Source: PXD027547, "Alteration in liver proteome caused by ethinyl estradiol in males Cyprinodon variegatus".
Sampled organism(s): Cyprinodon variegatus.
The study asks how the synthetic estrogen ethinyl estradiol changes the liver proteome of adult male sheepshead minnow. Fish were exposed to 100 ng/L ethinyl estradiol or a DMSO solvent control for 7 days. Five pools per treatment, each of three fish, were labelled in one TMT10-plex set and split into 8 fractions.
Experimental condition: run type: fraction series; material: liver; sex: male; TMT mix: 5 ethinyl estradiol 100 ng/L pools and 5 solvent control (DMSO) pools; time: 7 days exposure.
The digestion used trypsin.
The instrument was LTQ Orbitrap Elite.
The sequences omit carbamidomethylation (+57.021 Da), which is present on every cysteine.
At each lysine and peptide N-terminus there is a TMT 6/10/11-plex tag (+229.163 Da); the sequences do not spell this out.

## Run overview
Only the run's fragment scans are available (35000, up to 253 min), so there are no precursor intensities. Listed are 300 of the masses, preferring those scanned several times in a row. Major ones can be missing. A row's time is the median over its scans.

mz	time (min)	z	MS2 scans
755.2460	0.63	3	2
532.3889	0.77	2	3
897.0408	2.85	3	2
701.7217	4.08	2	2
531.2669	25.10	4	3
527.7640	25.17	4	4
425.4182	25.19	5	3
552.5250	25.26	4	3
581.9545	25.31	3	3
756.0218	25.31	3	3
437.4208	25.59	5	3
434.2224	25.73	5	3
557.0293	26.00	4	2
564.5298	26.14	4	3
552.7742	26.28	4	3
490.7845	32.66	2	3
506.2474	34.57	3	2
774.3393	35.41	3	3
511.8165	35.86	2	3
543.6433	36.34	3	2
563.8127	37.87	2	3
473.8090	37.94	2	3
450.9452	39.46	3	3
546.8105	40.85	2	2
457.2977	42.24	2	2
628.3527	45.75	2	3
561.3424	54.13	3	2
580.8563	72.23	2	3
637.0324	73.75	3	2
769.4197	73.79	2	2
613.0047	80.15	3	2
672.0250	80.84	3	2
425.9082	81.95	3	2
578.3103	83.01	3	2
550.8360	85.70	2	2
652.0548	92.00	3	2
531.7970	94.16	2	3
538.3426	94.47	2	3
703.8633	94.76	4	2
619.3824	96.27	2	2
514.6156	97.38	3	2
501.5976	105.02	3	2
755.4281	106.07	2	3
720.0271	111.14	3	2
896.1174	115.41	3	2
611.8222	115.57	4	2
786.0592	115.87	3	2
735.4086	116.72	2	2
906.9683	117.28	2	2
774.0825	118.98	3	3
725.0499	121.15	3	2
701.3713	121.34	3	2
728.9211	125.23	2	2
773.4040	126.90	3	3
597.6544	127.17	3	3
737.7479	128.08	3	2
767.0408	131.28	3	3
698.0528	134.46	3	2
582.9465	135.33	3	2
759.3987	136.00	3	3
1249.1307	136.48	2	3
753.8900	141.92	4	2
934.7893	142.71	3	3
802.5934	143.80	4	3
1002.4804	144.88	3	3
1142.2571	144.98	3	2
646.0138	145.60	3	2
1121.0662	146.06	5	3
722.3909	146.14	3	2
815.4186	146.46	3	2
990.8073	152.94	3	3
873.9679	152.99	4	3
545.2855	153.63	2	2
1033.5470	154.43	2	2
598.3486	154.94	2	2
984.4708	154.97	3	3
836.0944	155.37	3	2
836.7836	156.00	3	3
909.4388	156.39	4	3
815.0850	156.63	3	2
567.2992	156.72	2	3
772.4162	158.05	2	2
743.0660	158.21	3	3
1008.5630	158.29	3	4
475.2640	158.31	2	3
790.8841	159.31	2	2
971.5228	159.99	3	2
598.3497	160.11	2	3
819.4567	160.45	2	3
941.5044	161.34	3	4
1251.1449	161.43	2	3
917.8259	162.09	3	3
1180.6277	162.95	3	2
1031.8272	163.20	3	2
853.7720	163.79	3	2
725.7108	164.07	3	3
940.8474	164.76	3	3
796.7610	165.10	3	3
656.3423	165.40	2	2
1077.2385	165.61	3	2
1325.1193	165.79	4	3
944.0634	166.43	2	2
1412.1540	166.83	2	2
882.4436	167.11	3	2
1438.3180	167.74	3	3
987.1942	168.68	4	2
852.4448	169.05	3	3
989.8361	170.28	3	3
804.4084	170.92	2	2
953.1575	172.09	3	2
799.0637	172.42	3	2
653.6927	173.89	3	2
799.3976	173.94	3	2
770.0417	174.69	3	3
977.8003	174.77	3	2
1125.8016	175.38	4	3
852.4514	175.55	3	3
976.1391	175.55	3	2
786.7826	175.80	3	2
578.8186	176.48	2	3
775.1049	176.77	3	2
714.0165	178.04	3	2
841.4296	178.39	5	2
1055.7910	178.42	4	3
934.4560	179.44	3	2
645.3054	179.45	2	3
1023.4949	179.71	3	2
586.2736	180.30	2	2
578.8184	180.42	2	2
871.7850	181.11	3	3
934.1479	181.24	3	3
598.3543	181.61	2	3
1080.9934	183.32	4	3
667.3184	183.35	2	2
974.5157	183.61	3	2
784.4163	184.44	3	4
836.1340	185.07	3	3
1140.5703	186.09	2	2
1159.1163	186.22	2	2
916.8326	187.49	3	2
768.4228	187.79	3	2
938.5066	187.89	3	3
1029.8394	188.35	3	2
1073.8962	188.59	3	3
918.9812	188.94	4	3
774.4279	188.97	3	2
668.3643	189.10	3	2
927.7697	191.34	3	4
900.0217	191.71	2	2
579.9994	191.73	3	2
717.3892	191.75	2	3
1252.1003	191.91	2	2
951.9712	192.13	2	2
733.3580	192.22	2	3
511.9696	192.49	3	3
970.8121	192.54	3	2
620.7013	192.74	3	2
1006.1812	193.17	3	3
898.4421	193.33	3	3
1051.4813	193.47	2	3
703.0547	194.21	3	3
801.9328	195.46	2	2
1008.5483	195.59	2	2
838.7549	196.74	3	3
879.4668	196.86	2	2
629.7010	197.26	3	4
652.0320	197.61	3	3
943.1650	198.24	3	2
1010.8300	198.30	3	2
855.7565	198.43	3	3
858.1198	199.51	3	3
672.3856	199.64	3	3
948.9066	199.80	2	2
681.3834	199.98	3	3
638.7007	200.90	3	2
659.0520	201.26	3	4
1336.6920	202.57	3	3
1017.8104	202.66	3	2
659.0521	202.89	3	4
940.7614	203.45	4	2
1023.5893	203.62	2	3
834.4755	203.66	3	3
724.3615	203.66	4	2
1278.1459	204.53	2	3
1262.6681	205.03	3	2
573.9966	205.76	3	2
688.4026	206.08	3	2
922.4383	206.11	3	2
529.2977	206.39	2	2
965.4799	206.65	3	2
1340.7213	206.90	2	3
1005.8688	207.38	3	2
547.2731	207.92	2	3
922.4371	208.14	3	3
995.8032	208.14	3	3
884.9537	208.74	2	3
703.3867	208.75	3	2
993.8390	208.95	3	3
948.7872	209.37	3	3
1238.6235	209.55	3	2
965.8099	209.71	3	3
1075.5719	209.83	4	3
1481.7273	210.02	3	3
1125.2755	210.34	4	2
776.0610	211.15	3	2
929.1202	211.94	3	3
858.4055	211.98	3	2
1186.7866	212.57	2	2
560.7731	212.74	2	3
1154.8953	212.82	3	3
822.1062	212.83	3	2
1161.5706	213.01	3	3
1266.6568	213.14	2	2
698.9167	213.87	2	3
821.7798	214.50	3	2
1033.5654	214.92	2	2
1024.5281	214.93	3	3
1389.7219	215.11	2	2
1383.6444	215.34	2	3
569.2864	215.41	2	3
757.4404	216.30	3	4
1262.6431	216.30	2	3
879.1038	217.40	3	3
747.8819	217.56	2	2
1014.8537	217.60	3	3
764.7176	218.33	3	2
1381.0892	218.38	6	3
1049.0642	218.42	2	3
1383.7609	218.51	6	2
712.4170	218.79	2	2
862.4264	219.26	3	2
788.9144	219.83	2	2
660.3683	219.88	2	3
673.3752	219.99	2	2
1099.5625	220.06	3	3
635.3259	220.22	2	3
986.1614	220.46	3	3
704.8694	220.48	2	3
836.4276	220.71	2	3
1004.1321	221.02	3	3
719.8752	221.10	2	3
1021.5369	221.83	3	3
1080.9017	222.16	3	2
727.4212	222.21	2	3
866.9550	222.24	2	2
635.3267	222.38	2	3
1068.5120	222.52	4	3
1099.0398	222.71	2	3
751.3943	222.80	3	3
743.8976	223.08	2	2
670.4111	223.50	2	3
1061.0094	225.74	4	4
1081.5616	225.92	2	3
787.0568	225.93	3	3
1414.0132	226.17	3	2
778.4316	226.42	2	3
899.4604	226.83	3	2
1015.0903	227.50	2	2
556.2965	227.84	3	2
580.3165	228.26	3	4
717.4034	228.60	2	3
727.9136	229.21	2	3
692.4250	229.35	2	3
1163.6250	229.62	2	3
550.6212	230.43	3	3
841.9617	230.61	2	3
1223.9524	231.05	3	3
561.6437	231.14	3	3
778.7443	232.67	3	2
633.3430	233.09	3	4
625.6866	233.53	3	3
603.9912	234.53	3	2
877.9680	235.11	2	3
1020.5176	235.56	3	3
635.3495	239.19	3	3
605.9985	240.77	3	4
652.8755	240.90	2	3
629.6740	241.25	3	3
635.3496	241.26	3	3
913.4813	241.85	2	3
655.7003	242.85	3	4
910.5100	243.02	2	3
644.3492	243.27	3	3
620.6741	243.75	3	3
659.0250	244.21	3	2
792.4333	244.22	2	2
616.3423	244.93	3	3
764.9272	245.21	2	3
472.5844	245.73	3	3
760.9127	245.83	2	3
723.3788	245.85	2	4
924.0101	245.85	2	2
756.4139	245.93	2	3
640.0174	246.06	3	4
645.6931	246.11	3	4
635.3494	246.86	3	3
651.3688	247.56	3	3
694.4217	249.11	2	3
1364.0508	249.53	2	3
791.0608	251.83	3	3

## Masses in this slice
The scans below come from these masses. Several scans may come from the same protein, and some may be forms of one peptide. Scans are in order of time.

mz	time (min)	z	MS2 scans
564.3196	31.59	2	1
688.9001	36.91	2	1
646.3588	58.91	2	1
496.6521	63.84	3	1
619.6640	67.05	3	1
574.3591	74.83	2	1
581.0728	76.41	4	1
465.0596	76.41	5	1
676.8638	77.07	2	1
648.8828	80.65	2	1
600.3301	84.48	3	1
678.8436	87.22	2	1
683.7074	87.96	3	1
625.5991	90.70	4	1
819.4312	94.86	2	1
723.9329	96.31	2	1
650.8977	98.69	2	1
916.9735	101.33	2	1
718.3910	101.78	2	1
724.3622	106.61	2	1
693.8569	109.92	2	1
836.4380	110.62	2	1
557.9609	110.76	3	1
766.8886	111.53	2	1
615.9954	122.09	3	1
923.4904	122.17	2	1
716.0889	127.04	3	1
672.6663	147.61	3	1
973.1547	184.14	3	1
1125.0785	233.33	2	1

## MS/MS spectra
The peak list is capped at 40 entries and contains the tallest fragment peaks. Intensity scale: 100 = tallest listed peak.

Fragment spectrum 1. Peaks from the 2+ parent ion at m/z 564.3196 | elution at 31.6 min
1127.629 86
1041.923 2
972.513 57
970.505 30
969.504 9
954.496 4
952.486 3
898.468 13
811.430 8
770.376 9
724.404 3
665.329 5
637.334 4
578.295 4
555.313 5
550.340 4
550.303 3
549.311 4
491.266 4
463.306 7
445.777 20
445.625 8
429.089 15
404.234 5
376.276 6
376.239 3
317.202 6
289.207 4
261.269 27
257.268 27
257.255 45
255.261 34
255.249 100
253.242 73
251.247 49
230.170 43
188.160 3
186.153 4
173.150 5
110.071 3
Identified fragments:
- y1 +K, 376.276
- y2 +S, 463.306
- y3 +S, 550.340
- y5 +SS, 724.404
- y6 +S, 811.430
- b1 +S, 317.202
- b2 +S, 404.234
- b3 +S, 491.266
- b4 +S, 578.295
- b5 +S, 665.329
- a1, 289.207
- a2, 376.239
- a4, 550.303
- a5, 637.334
- prec-H2O²⁺, 555.313
- prec, 1127.629
- cleaved tag, 230.170
Potential peptides: {"SSSSSSK": "fairly high"}
From: CWC15 spliceosome associated protein homolog (A0A3Q2D1E1)

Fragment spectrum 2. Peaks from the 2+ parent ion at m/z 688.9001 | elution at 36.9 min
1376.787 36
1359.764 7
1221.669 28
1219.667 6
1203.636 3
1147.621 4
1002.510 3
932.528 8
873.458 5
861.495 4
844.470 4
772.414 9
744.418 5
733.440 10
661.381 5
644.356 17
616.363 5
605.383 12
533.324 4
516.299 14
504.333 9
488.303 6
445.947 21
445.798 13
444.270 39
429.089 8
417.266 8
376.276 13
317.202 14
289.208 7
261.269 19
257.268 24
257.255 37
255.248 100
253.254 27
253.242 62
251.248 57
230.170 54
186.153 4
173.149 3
Identified fragments:
- y1 +K, 376.276
- y2 +Q, 504.333
- y3 +T, 605.383
- y4 +Q, 733.440
- y5 +Q, 861.495
- y6 +A, 932.528
- b1 +S, 317.202
- b3 +QA, 516.299
- b4 +Q, 644.356
- b5 +Q, 772.414
- b6 +T, 873.458
- y5-NH3, 844.470
- a1, 289.208
- a2, 417.266
- a3, 488.303
- a4, 616.363
- a5, 744.418
- prec, 1376.787
- cleaved tag, 230.170
Potential peptides: {"SQAQQTQK": "high"}
From: LSM12 homolog b (A0A3Q2E003)

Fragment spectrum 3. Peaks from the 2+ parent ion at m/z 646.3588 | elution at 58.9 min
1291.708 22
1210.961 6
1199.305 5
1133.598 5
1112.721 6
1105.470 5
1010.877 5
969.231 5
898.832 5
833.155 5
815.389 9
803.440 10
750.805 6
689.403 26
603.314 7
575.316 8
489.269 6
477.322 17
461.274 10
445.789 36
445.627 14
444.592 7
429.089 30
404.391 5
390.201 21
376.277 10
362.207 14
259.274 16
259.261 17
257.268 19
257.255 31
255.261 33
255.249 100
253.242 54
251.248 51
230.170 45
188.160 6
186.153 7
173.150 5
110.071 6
Identified fragments:
- y1 +K, 376.277
- y2 +T, 477.322
- y4 +PD, 689.403
- y5 +N, 803.440
- b1 +C, 390.201
- b2 +V, 489.269
- b3 +N, 603.314
- b5 +PD, 815.389
- a1, 362.207
- a2, 461.274
- a3, 575.316
- prec, 1291.708
- cleaved tag, 230.170
Potential peptides: {"CVNPDTK": "high"}
From: Ribosome maturation protein SBDS (A0A3Q2C6H3)

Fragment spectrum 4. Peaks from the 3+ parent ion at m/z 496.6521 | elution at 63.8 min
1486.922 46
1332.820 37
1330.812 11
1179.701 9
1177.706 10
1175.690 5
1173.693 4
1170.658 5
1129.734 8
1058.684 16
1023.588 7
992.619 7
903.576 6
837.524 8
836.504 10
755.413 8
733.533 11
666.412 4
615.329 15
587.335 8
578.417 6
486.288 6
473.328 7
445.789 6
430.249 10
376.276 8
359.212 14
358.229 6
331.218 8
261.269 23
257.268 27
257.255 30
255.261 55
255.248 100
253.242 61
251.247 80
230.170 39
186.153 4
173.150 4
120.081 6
Identified fragments:
- y1 +K, 376.276
- y2 +K, 733.533
- y6, 1129.734
- b1 +E, 359.212
- b2 +A, 430.249
- b5 +PID, 755.413
- a1, 331.218
- cleaved tag, 230.170
Potential peptides: {"EAPIDKK": "fairly high"}
From: Myosin, light chain 9a, regulatory (A0A3Q2E5A2)

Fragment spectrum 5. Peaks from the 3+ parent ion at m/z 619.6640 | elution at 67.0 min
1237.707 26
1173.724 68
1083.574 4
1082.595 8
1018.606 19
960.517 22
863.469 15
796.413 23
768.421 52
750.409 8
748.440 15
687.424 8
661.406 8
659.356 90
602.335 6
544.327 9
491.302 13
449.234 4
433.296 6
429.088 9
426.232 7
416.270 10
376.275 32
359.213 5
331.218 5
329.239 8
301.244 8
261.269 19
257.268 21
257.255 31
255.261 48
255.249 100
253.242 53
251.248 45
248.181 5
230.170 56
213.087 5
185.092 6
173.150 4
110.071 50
Identified fragments:
- y1 +K, 376.275
- y2 +D, 491.302
- y4 +GL, 661.406
- y5 +S, 748.440
- y6 +D, 863.469
- y7 +P, 960.517
- b1 +V, 329.239
- b2 +S, 416.270
- b3 +Q, 544.327
- b4 +D, 659.356
- b5 +H, 796.413
- b6²⁺ +T, 449.234
- a1, 301.244
- a5, 768.421
- imm H, 110.071
- cleaved tag, 230.170
Potential peptides: {"VSQDHTPDSGLDK": "high"}
From: Hydroxymethylglutaryl-CoA synthase (A0A3Q2EHD3)

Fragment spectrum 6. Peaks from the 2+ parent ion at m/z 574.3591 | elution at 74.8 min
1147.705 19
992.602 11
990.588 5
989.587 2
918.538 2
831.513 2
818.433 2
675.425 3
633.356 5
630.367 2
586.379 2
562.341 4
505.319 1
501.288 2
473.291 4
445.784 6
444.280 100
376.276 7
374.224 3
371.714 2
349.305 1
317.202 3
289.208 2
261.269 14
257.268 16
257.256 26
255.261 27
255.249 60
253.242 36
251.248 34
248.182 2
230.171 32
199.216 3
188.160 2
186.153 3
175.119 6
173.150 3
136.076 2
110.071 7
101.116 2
Identified fragments:
- y1 +K, 376.276
- y2 +E, 505.319
- y3 +G, 562.341
- y4 +L, 675.425
- y6 +GV, 831.513
- b1 +S, 317.202
- b2 +G, 374.224
- b3 +V, 473.291
- b4 +L, 586.379
- a1, 289.208
- prec, 1147.705
- cleaved tag, 230.171
Potential peptides: {"SGVLGEK": "fairly high"}
From: H/ACA ribonucleoprotein complex subunit DKC1 (A0A3Q2CS30)

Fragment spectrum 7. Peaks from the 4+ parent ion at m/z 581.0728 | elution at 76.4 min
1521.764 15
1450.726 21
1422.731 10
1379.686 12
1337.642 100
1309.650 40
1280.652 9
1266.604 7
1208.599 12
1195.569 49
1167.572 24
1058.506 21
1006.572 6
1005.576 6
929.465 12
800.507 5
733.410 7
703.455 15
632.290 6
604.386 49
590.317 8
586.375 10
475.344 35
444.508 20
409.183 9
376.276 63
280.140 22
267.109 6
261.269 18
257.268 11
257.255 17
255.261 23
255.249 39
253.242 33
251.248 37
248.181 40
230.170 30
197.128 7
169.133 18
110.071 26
Identified fragments:
- y1 +K, 376.276
- y2 +V, 475.344
- y3 +E, 604.386
- y4 +V, 703.455
- y5 +P, 800.507
- b10, 1208.599
- b11 +E, 1337.642
- b12 +I, 1450.726
- b13 +A, 1521.764
- y3-H2O, 586.375
- a11, 1309.650
- a12, 1422.731
- imm H, 110.071
- cleaved tag, 230.170
Potential peptides: {"AAHEGGHFTAEIAPVEVK": "fairly high"}
From: Acetyl-CoA acyltransferase 2 (A0A3Q2ECR0)

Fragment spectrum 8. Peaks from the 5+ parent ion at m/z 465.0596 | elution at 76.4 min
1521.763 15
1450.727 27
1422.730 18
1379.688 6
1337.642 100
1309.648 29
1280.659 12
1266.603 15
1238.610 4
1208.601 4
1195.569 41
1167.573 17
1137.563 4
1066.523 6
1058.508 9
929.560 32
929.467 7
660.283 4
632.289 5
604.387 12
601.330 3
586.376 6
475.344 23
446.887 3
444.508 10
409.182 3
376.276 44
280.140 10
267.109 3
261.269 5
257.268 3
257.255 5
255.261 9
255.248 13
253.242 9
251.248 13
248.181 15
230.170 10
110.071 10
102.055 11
Same neutral mass as scan 7, in a different charge state and at about the same time. The peaks in common include scan 7's b10, b11, b12, b13, y1, y2 and y3.
Identified fragments:
- y1 +K, 376.276
- y2 +V, 475.344
- y3 +E, 604.387
- b9, 1137.563
- b10 +A, 1208.601
- b11 +E, 1337.642
- b12 +I, 1450.727
- b13 +A, 1521.763
- y3-H2O, 586.376
- a11, 1309.648
- a12, 1422.730
- int. HE, 267.109
- imm E, 102.055
- imm H, 110.071
- cleaved tag, 230.170
Potential peptides: {"AAHEGGHFTAEIAPVEVK": "fairly high"}
From: Acetyl-CoA acyltransferase 2 (A0A3Q2ECR0)

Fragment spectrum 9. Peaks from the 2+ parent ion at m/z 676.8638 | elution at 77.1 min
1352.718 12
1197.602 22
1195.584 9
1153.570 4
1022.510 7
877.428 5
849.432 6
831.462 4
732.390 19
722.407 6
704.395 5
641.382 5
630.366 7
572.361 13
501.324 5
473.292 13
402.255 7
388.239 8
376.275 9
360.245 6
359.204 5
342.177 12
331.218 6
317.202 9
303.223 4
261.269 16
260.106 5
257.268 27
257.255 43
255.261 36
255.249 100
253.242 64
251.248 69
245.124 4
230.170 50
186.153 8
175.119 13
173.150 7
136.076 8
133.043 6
Identified fragments:
- y1 +R, 175.119
- y3 +PS, 359.204
- y9, 1022.510
- b1 +T, 331.218
- b2 +A, 402.255
- b3 +A, 473.292
- b4 +V, 572.361
- b5 +C, 732.390
- b6 +V, 831.462
- y2-NH3, 245.124
- y3-NH3, 342.177
- a1, 303.223
- a5, 704.395
- prec, 1352.718
- imm C(cam), 133.043
- imm Y, 136.076
- cleaved tag, 230.170
Potential peptides: {"TAAVCVYPSR": "high"}
From: deoxyribose-phosphate aldolase (A0A3Q2EGI3)

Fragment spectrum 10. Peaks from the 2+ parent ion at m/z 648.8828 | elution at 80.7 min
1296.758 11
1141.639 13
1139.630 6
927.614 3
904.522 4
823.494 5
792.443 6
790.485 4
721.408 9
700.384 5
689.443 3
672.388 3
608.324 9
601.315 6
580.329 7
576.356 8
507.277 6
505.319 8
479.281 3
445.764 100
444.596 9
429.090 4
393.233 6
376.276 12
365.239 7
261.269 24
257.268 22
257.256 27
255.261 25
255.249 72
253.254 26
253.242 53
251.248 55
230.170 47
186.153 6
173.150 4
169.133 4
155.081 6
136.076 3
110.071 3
Identified fragments:
- y1 +K, 376.276
- y2 +E, 505.319
- y3 +A, 576.356
- y4 +L, 689.443
- y5 +T, 790.485
- y6 +N, 904.522
- b1 +Y, 393.233
- b2 +N, 507.277
- b3 +T, 608.324
- b4 +L, 721.408
- b5 +A, 792.443
- a1, 365.239
- a2, 479.281
- a3, 580.329
- prec, 1296.758
- imm Y, 136.076
- cleaved tag, 230.170
Potential peptides: {"YNTLAEK": "fairly high"}
From: Low density lipoprotein receptor-related protein associated protein 1 (A0A3Q2E5P7)

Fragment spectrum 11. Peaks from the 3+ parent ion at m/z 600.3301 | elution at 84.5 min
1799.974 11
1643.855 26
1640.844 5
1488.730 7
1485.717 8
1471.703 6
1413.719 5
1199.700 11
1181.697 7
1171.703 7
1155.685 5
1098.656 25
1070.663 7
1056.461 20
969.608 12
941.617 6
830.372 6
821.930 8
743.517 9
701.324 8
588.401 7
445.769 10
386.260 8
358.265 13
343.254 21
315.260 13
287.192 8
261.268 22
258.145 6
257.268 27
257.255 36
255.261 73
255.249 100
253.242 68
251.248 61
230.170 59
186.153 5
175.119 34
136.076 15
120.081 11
Identified fragments:
- y1 +R, 175.119
- y5, 701.324
- y6 +E, 830.372
- y8 +PE, 1056.461
- y9 +K, 1413.719
- b1 +G, 287.192
- b2 +V, 386.260
- b3 +K, 743.517
- b5 +PE, 969.608
- b6 +E, 1098.656
- b7 +T, 1199.700
- b7-H2O, 1181.697
- a2, 358.265
- a5, 941.617
- a6, 1070.663
- a7, 1171.703
- imm F, 120.081
- imm Y, 136.076
- cleaved tag, 230.170
Potential peptides: {"GVKPEETYFDR": "high"}
From: Hydroxymethylglutaryl-CoA synthase (A0A3Q2EHD3)

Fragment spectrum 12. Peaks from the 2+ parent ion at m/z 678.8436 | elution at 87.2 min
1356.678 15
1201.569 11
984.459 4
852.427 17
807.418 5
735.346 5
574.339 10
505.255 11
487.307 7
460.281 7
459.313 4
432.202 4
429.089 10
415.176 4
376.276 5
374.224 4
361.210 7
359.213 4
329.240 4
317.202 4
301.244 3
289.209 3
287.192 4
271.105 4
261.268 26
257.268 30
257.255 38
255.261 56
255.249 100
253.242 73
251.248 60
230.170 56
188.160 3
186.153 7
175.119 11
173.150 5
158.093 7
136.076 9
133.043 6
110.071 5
Identified fragments:
- y1 +R, 175.119
- y4 +CIG, 505.255
- b1 +S, 317.202
- b2 +G, 374.224
- b3 +L, 487.307
- b4 +S, 574.339
- b6 +YD, 852.427
- y1-NH3, 158.093
- a1, 289.209
- a3, 459.313
- prec, 1356.678
- imm C(cam), 133.043
- imm Y, 136.076
- cleaved tag, 230.170
Potential peptides: {"SGLSYDCIGR": "fairly high"}
From: Hydroxymethylglutaryl-CoA synthase (A0A3Q2EHD3)

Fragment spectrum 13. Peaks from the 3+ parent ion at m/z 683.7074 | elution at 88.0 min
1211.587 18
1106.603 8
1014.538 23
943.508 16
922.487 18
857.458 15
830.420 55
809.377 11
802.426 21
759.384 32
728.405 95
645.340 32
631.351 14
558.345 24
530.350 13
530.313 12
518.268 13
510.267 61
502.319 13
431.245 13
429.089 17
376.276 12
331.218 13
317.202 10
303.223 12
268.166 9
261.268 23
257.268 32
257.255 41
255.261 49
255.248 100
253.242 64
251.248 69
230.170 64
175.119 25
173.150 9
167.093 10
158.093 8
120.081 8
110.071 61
Identified fragments:
- y1 +R, 175.119
- y6, 518.268
- y7 +L, 631.351
- y8 +P, 728.405
- y10 +GH, 922.487
- y12 +AI, 1106.603
- b1 +S, 317.202
- b2 +N, 431.245
- b3 +V, 530.313
- b4 +N(+0.98), 645.340
- b6 +GG, 759.384
- b7 +A, 830.420
- b8 +I, 943.508
- b9 +A, 1014.538
- y1-NH3, 158.093
- a3, 502.319
- a7, 802.426
- int. PLG, 268.166
- imm H, 110.071
- cleaved tag, 230.170
Potential peptides: {"SNVN(+0.98)GGAIAIGHPLGASGAR": "high"}
From: Acetyl-CoA acyltransferase 2 (A0A3Q2ECR0)

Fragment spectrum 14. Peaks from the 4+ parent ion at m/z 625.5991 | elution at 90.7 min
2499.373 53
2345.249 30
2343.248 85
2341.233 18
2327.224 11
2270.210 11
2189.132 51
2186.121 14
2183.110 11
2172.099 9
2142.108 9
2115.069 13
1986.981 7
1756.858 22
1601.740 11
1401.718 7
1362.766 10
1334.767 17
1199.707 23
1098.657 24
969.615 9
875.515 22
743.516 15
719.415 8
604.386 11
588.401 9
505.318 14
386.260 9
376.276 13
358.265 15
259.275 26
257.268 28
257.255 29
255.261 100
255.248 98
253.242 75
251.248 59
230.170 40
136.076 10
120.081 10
Against scan 11, this peptide measures about 700.40 Da heavier. Shared peaks include that scan's b2, b3, b5, b6 and b7. Shifted by that mass: scan 11's y1 to 875.515 (y5 here), y5 to 1401.718 (y9 here), y8 to 1756.858 (y12 here).
Identified fragments:
- y1 +K, 376.276
- y2 +E, 505.318
- y3 +V, 604.386
- y4 +D, 719.415
- y5 +R, 875.515
- y9, 1401.718
- y12 +PEE, 1756.858
- b2 +GV, 386.260
- b3 +K, 743.516
- b5 +PE, 969.615
- b6 +E, 1098.657
- b7 +T, 1199.707
- b8 +Y, 1362.766
- a2, 358.265
- a8, 1334.767
- prec, 2499.373
- imm F, 120.081
- imm Y, 136.076
- cleaved tag, 230.170
Potential peptides: {"GVKPEETYFDRDVEK": "high"}
From: Hydroxymethylglutaryl-CoA synthase (A0A3Q2EHD3)

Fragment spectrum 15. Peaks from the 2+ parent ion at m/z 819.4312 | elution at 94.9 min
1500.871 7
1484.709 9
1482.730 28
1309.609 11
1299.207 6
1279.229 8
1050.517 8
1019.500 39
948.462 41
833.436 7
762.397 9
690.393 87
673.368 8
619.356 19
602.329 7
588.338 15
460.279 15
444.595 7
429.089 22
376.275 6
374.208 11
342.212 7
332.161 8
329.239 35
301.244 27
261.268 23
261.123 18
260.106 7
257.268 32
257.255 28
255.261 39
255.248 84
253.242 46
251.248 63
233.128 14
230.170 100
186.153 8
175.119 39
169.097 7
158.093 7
Identified fragments:
- y1 +R, 175.119
- y5, 619.356
- y6 +A, 690.393
- y10, 1050.517
- y12 +MQ, 1309.609
- b1 +V, 329.239
- b2 +M, 460.279
- b3 +Q, 588.338
- b5 +SS, 762.397
- b6 +A, 833.436
- b7 +D, 948.462
- b8 +A, 1019.500
- y1-NH3, 158.093
- y3-NH3, 342.212
- y5-NH3, 602.329
- y6-NH3, 673.368
- a1, 301.244
- int. APY, 332.161
- int. PYI, 374.208
- cleaved tag, 230.170
Potential peptides: {"VMQSSADAPYIAR": "high"}
From: Acetyl-CoA acyltransferase 2 (A0A3Q2ECR0)

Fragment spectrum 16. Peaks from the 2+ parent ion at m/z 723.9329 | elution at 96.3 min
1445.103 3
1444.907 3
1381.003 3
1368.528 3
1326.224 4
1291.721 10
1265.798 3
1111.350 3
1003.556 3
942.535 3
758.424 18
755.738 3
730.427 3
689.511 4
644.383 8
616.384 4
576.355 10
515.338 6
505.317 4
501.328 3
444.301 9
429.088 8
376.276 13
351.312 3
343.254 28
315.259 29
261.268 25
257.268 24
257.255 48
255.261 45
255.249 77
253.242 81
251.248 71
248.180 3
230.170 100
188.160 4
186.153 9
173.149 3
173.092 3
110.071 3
Identified fragments:
- y1 +K, 376.276
- y2 +E, 505.317
- y3 +A, 576.355
- y7, 1003.556
- b1 +I, 343.254
- b2 +T, 444.301
- b3 +A, 515.338
- b4 +E, 644.383
- b5 +N, 758.424
- a1, 315.259
- a4, 616.384
- a5, 730.427
- cleaved tag, 230.170
Potential peptides: {"ITAENLAEK": "high"}
From: Acetyl-CoA acyltransferase 2 (A0A3Q2ECR0)

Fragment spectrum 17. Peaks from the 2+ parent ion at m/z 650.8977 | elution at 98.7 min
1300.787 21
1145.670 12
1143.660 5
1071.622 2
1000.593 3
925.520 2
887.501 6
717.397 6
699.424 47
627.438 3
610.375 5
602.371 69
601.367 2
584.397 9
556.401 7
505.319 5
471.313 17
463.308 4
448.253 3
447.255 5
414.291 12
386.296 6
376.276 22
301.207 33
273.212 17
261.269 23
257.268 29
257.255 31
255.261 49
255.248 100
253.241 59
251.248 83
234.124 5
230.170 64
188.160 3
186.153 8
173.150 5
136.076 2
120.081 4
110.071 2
Identified fragments:
- y1 +K, 376.276
- y2 +E, 505.319
- y3 +P, 602.371
- y4 +D, 717.397
- y6 +GL, 887.501
- y7 +L, 1000.593
- b1 +A, 301.207
- b2 +L, 414.291
- b3 +G, 471.313
- b4 +L, 584.397
- b5 +D, 699.424
- b7 +PE, 925.520
- a1, 273.212
- a2, 386.296
- a4, 556.401
- prec, 1300.787
- cleaved tag, 230.170
Potential peptides: {"ALGLDPEK": "high"}
From: Acetyl-CoA acyltransferase 2 (A0A3Q2ECR0)

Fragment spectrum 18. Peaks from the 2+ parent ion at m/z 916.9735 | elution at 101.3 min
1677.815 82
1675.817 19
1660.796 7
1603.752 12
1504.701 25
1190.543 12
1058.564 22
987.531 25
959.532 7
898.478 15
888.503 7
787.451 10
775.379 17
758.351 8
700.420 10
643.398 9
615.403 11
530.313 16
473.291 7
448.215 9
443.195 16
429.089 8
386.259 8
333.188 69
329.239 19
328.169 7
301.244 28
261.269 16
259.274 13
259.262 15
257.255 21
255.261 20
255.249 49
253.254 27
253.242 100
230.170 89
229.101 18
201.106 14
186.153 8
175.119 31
Identified fragments:
- y1 +R, 175.119
- y3 +SA, 333.188
- y4 +D, 448.215
- y7 +PMV, 775.379
- y12, 1190.543
- y16, 1504.701
- b1 +V, 329.239
- b2 +G, 386.259
- b3 +S, 473.291
- b4 +G, 530.313
- b5 +L, 643.398
- b6 +G, 700.420
- b7 +S, 787.451
- b9 +EA, 987.531
- b10 +A, 1058.564
- y7-NH3, 758.351
- b8-H2O, 898.478
- a1, 301.244
- a5, 615.403
- a9, 959.532
- int. PMV, 328.169
- int. PMVD, 443.195
- cleaved tag, 230.170
Potential peptides: {"VGSGLGSEAAPMVDSAR": "medium"}

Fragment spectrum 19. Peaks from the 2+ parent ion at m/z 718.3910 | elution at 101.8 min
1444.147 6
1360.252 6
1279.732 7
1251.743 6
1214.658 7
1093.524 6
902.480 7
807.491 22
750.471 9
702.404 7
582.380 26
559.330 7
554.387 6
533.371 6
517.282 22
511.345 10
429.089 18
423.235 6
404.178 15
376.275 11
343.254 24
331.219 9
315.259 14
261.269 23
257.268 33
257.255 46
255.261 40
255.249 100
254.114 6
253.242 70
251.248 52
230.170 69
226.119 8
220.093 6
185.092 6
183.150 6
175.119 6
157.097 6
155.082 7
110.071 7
Identified fragments:
- y2 +SN, 220.093
- y4 +PS, 404.178
- y13, 1093.524
- b1 +I, 343.254
- b3 +PA, 511.345
- b4 +A, 582.380
- b6 +PA, 750.471
- b7 +G, 807.491
- a1, 315.259
- a4, 554.387
- cleaved tag, 230.170
Potential peptides: {"IPAAPAGPGAPSSN": "high"}
From: Hydroxymethylglutaryl-CoA synthase (A0A3Q2EHD3)

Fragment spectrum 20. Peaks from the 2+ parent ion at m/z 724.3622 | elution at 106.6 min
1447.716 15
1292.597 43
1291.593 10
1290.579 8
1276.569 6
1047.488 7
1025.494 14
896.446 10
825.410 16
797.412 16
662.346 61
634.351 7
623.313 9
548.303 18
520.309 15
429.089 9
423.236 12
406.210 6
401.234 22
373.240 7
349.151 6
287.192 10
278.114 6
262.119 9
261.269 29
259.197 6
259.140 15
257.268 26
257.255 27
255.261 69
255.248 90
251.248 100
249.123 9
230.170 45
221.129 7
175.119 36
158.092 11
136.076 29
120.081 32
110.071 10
Identified fragments:
- y1 +R, 175.119
- y3 +FT, 423.236
- y5 +AE, 623.313
- y8 +FNY, 1047.488
- b1 +G, 287.192
- b2 +N, 401.234
- b3 +F, 548.303
- b4 +N, 662.346
- b5 +Y, 825.410
- b6 +A, 896.446
- b7 +E, 1025.494
- y1-NH3, 158.092
- y2-NH3, 259.140
- y3-NH3, 406.210
- a1, 259.197
- a2, 373.240
- a3, 520.309
- a4, 634.351
- a5, 797.412
- prec, 1447.716
- int. NYA, 349.151
- imm F, 120.081
- imm Y, 136.076
- cleaved tag, 230.170
Potential peptides: {"GNFNYAEFTR": "high"}
From: Myosin, light chain 9a, regulatory (A0A3Q2E5A2)

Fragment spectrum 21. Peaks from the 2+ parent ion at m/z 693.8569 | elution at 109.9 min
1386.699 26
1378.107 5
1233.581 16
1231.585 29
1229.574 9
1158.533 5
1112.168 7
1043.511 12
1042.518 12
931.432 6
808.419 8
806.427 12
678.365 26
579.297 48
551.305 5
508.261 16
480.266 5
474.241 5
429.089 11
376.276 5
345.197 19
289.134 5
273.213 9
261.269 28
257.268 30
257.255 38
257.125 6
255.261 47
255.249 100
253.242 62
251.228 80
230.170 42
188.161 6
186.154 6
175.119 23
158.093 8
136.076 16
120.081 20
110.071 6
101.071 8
Identified fragments:
- y1 +R, 175.119
- y6, 808.419
- y8 +YA, 1042.518
- b1 +D, 345.197
- b2 +Y, 508.261
- b3 +A, 579.297
- b4 +V, 678.365
- b5 +Q, 806.427
- y1-NH3, 158.093
- y2-NH3, 289.134
- a2, 480.266
- a3, 551.305
- prec, 1386.699
- imm Q, 101.071
- imm F, 120.081
- imm Y, 136.076
- cleaved tag, 230.170
Potential peptides: {"DYAVQQFMR": "high"}
From: Isobutyryl-CoA dehydrogenase, mitochondrial (A0A3Q2CB17)

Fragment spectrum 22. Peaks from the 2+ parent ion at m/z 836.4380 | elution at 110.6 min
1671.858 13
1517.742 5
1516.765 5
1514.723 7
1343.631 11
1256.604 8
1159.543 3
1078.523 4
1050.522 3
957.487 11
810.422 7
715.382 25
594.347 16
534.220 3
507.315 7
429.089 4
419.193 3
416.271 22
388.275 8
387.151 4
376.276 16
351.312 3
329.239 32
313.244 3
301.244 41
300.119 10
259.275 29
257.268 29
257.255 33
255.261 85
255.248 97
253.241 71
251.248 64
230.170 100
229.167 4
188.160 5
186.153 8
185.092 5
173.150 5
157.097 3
Identified fragments:
- y1 +K, 376.276
- y2 +M, 507.315
- y3 +S, 594.347
- y5 +SE, 810.422
- y6 +F, 957.487
- y8 +SD, 1159.543
- y9 +P, 1256.604
- y10 +S, 1343.631
- b1 +V, 329.239
- b2 +S, 416.271
- b5 +PSD, 715.382
- b8 +FSE, 1078.523
- a1, 301.244
- a2, 388.275
- a8, 1050.522
- prec, 1671.858
- int. PSD, 300.119
- int. SPSD, 387.151
- int. PSDFS, 534.220
- cleaved tag, 230.170
Potential peptides: {"VSPSDFSESMK": "high"}
From: Hydroxymethylglutaryl-CoA synthase (A0A3Q2EHD3)

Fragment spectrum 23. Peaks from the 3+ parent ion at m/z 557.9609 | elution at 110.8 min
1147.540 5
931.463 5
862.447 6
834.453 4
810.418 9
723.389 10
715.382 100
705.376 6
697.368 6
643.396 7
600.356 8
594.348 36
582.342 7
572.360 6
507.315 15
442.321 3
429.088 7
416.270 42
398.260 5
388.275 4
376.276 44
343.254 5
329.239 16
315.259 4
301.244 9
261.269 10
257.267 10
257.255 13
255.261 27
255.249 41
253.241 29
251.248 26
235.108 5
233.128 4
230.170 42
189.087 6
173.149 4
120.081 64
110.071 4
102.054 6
The same neutral mass as scan 22, in a different charge state and at about the same time. Recurring here: scan 22's b1, b2, b5, y1, y2, y3 and y5.
Identified fragments:
- y1 +K, 376.276
- y2 +M, 507.315
- y3 +S, 594.348
- y4 +E, 723.389
- y5 +S, 810.418
- b1 +V, 329.239
- b2 +S, 416.270
- b4 +PS, 600.356
- b5 +D, 715.382
- b6 +F, 862.447
- y4-H2O, 705.376
- b2-H2O, 398.260
- b4-H2O, 582.342
- b5-H2O, 697.368
- b7-H2O, 931.463
- b9-H2O, 1147.540
- a1, 301.244
- a2, 388.275
- a4, 572.360
- a6, 834.453
- int. FS, 235.108
- imm E, 102.054
- imm F, 120.081
- cleaved tag, 230.170
Potential peptides: {"VSPSDFSESMK": "high"}
From: Hydroxymethylglutaryl-CoA synthase (A0A3Q2EHD3)

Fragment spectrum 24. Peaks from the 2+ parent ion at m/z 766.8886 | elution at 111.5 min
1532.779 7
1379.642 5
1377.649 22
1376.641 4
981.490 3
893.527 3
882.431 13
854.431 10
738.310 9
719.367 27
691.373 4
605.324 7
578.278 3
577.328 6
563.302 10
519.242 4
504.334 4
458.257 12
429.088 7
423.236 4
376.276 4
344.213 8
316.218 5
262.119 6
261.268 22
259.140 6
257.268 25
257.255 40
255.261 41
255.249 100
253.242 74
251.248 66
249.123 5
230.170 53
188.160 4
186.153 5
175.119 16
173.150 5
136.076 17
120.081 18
Identified fragments:
- y1 +R, 175.119
- y3 +FT, 423.236
- b1 +N, 344.213
- b2 +N, 458.257
- b3 +F, 605.324
- b4 +N, 719.367
- b5 +Y, 882.431
- b6 +V, 981.490
- y2-NH3, 259.140
- a1, 316.218
- a3, 577.328
- a4, 691.373
- a5, 854.431
- imm F, 120.081
- imm Y, 136.076
- cleaved tag, 230.170
Potential peptides: {"NNFNYVEFTR": "high"}
From: a variant or close relative of Myosin, light chain 9a, regulatory (A0A3Q2E5A2)

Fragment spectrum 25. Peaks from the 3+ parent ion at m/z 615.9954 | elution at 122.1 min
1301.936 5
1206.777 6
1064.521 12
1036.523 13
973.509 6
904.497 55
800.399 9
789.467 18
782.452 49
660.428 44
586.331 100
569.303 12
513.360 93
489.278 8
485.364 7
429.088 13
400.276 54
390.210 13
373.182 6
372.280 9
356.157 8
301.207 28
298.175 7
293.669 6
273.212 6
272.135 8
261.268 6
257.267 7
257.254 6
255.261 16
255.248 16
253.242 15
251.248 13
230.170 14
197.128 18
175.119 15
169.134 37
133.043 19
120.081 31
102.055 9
Identified fragments:
- y1 +R, 175.119
- y3 +TN, 390.210
- y4 +V, 489.278
- y5 +P, 586.331
- y5²⁺, 293.669
- y7 +PV, 782.452
- b1 +A, 301.207
- b2 +V, 400.276
- b3 +I, 513.360
- b4 +F, 660.428
- b5 +E, 789.467
- b6 +D, 904.497
- b7 +C, 1064.521
- y2-NH3, 272.135
- y3-NH3, 373.182
- y5-NH3, 569.303
- a1, 273.212
- a2, 372.280
- a3, 485.364
- int. PV-CO, 169.134
- int. PV, 197.128
- int. PVT, 298.175
- imm E, 102.055
- imm F, 120.081
- imm C(cam), 133.043
- cleaved tag, 230.170
Potential peptides: {"AVIFEDCPVPVTNR": "high"}
From: Isobutyryl-CoA dehydrogenase, mitochondrial (A0A3Q2CB17)

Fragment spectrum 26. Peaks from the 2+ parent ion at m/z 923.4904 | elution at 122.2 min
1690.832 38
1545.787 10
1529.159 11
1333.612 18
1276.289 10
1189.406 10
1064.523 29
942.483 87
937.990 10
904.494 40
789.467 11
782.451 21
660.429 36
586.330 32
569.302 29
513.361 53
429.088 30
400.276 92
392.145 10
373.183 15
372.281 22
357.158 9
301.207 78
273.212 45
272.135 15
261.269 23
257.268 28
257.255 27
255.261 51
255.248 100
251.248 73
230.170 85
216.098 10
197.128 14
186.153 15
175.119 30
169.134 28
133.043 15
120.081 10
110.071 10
The same neutral mass as scan 25, in a different charge state and at about the same time. The peaks in common include that scan's b3, b4, b5, b6, b7, y1, y5 and y7.
Identified fragments:
- y1 +R, 175.119
- y5, 586.330
- y7 +PV, 782.451
- y8 +C, 942.483
- y11 +FED, 1333.612
- y13 +VI, 1545.787
- b1 +A, 301.207
- b2 +V, 400.276
- b3 +I, 513.361
- b4 +F, 660.429
- b5 +E, 789.467
- b6 +D, 904.494
- b7 +C, 1064.523
- y2-NH3, 272.135
- y3-NH3, 373.183
- y5-NH3, 569.302
- a1, 273.212
- a2, 372.281
- int. PV-CO, 169.134
- int. PV, 197.128
- int. TN, 216.098
- int. CPV, 357.158
- int. FED, 392.145
- imm F, 120.081
- imm C(cam), 133.043
- cleaved tag, 230.170
Potential peptides: {"AVIFEDCPVPVTNR": "high"}
From: Isobutyryl-CoA dehydrogenase, mitochondrial (A0A3Q2CB17)

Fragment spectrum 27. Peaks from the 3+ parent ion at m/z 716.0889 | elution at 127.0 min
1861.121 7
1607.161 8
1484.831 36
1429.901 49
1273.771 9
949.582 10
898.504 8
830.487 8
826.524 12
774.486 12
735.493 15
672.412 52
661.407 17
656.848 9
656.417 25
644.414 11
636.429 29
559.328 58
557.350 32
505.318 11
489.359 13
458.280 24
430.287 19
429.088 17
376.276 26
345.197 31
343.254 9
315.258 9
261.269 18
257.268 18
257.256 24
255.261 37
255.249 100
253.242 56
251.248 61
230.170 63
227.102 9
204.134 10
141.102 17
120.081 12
Identified fragments:
- y1 +K, 376.276
- y2 +I, 489.359
- y4 +DG, 661.407
- b1 +D, 345.197
- b2 +I, 458.280
- b3 +T, 559.328
- a2, 430.287
- cleaved tag, 230.170
Potential peptides: {"DITAACRRVLVDGIK picked at isotope +1": "medium"}
From: Isobutyryl-CoA dehydrogenase, mitochondrial (A0A3Q2CB17), if the peptide is right

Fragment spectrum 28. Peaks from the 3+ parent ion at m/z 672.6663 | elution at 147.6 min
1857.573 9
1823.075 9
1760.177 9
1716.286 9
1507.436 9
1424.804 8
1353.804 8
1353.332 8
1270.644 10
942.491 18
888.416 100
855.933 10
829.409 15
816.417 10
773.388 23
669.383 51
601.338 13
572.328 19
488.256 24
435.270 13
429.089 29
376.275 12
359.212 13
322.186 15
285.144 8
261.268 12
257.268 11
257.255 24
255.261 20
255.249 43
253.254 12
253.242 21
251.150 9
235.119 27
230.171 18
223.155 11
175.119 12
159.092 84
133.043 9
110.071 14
Identified fragments:
- y1 +R, 175.119
- y2 +F, 322.186
- y3 +L, 435.270
- y4 +H, 572.328
- y5 +P, 669.383
- y6 +C, 829.409
- y7 +L, 942.491
- b1 +E, 359.212
- b2 +E, 488.256
- b3 +L, 601.338
- b5 +GD, 773.388
- b6 +D, 888.416
- int. HL-CO, 223.155
- int. PH, 235.119
- int. HL, 251.150
- imm H, 110.071
- imm C(cam), 133.043
- imm W, 159.092
- cleaved tag, 230.171
Potential peptides: {"EELGDDWLCPHLFR": "high"}
From: deoxyribose-phosphate aldolase (A0A3Q2EGI3)

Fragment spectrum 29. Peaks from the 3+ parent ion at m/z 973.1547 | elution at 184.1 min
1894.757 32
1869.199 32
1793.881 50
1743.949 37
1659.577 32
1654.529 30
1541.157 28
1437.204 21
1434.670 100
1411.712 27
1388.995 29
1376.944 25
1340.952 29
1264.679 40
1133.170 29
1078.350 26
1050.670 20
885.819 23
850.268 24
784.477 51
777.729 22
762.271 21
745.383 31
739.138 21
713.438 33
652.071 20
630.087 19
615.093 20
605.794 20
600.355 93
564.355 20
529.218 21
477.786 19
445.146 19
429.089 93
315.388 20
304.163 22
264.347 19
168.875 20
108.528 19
Identified fragments:
- y2 +ER, 304.163
- y6, 745.383
- b4, 600.355
- b5 +I, 713.438
- b6 +A, 784.477
Potential peptides: {"DVGVIAM(+15.99)ELYFPSQYVDQAELER": "fairly high"}
From: Hydroxymethylglutaryl-CoA synthase (A0A3Q2EHD3)

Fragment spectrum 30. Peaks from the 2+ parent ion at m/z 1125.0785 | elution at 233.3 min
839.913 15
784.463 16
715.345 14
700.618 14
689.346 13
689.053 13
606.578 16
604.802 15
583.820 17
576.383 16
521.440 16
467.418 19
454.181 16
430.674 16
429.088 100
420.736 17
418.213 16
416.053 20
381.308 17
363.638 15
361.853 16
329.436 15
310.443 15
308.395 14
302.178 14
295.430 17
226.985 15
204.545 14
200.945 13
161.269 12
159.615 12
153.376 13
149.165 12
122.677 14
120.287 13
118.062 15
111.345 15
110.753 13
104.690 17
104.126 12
Identified fragments: no ion series assigned
Potential peptides: unknown

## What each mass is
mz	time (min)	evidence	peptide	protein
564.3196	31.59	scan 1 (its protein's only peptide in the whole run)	SSSSSSK	CWC15 spliceosome associated protein homolog (A0A3Q2D1E1) (rests on one peptide)
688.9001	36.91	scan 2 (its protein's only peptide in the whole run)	SQAQQTQK	LSM12 homolog b (A0A3Q2E003) (rests on one peptide)
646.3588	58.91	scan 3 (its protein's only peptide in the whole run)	CVNPDTK	Ribosome maturation protein SBDS (A0A3Q2C6H3) (rests on one peptide)
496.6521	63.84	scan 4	EAPIDKK	Myosin, light chain 9a, regulatory (A0A3Q2E5A2)
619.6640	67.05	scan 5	VSQDHTPDSGLDK	Hydroxymethylglutaryl-CoA synthase (A0A3Q2EHD3)
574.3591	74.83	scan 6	SGVLGEK	H/ACA ribonucleoprotein complex subunit DKC1 (A0A3Q2CS30)
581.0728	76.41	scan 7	AAHEGGHFTAEIAPVEVK	Acetyl-CoA acyltransferase 2 (A0A3Q2ECR0)
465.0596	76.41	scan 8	AAHEGGHFTAEIAPVEVK	Acetyl-CoA acyltransferase 2 (A0A3Q2ECR0)
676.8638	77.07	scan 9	TAAVCVYPSR	deoxyribose-phosphate aldolase (A0A3Q2EGI3)
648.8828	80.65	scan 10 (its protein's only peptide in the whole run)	YNTLAEK	Low density lipoprotein receptor-related protein associated protein 1 (A0A3Q2E5P7) (rests on one peptide)
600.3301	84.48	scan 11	GVKPEETYFDR	Hydroxymethylglutaryl-CoA synthase (A0A3Q2EHD3)
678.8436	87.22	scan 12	SGLSYDCIGR	Hydroxymethylglutaryl-CoA synthase (A0A3Q2EHD3)
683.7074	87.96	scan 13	SNVN(+0.98)GGAIAIGHPLGASGAR	Acetyl-CoA acyltransferase 2 (A0A3Q2ECR0)
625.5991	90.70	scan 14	GVKPEETYFDRDVEK	Hydroxymethylglutaryl-CoA synthase (A0A3Q2EHD3)
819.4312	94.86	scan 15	VMQSSADAPYIAR	Acetyl-CoA acyltransferase 2 (A0A3Q2ECR0)
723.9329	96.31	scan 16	ITAENLAEK	Acetyl-CoA acyltransferase 2 (A0A3Q2ECR0)
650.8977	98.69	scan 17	ALGLDPEK	Acetyl-CoA acyltransferase 2 (A0A3Q2ECR0)
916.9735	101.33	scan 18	VGSGLGSEAAPMVDSAR (uncertain)	-
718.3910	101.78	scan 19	IPAAPAGPGAPSSN	Hydroxymethylglutaryl-CoA synthase (A0A3Q2EHD3)
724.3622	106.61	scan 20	GNFNYAEFTR	Myosin, light chain 9a, regulatory (A0A3Q2E5A2)
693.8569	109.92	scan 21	DYAVQQFMR	Isobutyryl-CoA dehydrogenase, mitochondrial (A0A3Q2CB17)
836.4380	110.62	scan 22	VSPSDFSESMK	Hydroxymethylglutaryl-CoA synthase (A0A3Q2EHD3)
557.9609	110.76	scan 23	VSPSDFSESMK	Hydroxymethylglutaryl-CoA synthase (A0A3Q2EHD3)
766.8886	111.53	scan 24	NNFNYVEFTR	a variant or close relative of Myosin, light chain 9a, regulatory (A0A3Q2E5A2)
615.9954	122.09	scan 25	AVIFEDCPVPVTNR	Isobutyryl-CoA dehydrogenase, mitochondrial (A0A3Q2CB17)
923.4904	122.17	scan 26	AVIFEDCPVPVTNR	Isobutyryl-CoA dehydrogenase, mitochondrial (A0A3Q2CB17)
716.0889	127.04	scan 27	DITAACRRVLVDGIK picked at isotope +1 (uncertain)	Isobutyryl-CoA dehydrogenase, mitochondrial (A0A3Q2CB17), if the peptide is right
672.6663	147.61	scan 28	EELGDDWLCPHLFR	deoxyribose-phosphate aldolase (A0A3Q2EGI3)
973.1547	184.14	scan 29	DVGVIAM(+15.99)ELYFPSQYVDQAELER	Hydroxymethylglutaryl-CoA synthase (A0A3Q2EHD3)
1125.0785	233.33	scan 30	unlabelled	-

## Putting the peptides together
- Scans 4, 20 and 24: 3 peptides of Myosin, light chain 9a, regulatory (A0A3Q2E5A2) or of its close relatives.
- Scans 5, 11, 12, 14, 19, 22, 23 and 29: 7 peptides of Hydroxymethylglutaryl-CoA synthase (A0A3Q2EHD3). These scans cover residues 55-77, 119-128, 343-357, 428-440, 458-468 and 541-554 of its 554 residues.
- Scans 7, 8, 13, 15, 16 and 17: 5 peptides of Acetyl-CoA acyltransferase 2 (A0A3Q2ECR0). These scans cover residues 59-71, 163-171, 192-209 and 334-361 of its 397 residues.
- Scans 9 and 28: 2 peptides of deoxyribose-phosphate aldolase (A0A3Q2EGI3). These scans cover residues 96-105 and 260-273 of its 304 residues.
- Scans 21, 25 and 26: 2 peptides of Isobutyryl-CoA dehydrogenase, mitochondrial (A0A3Q2CB17). These scans cover residues 230-243 and 366-374 of its 401 residues. Scan 27 may belong here too.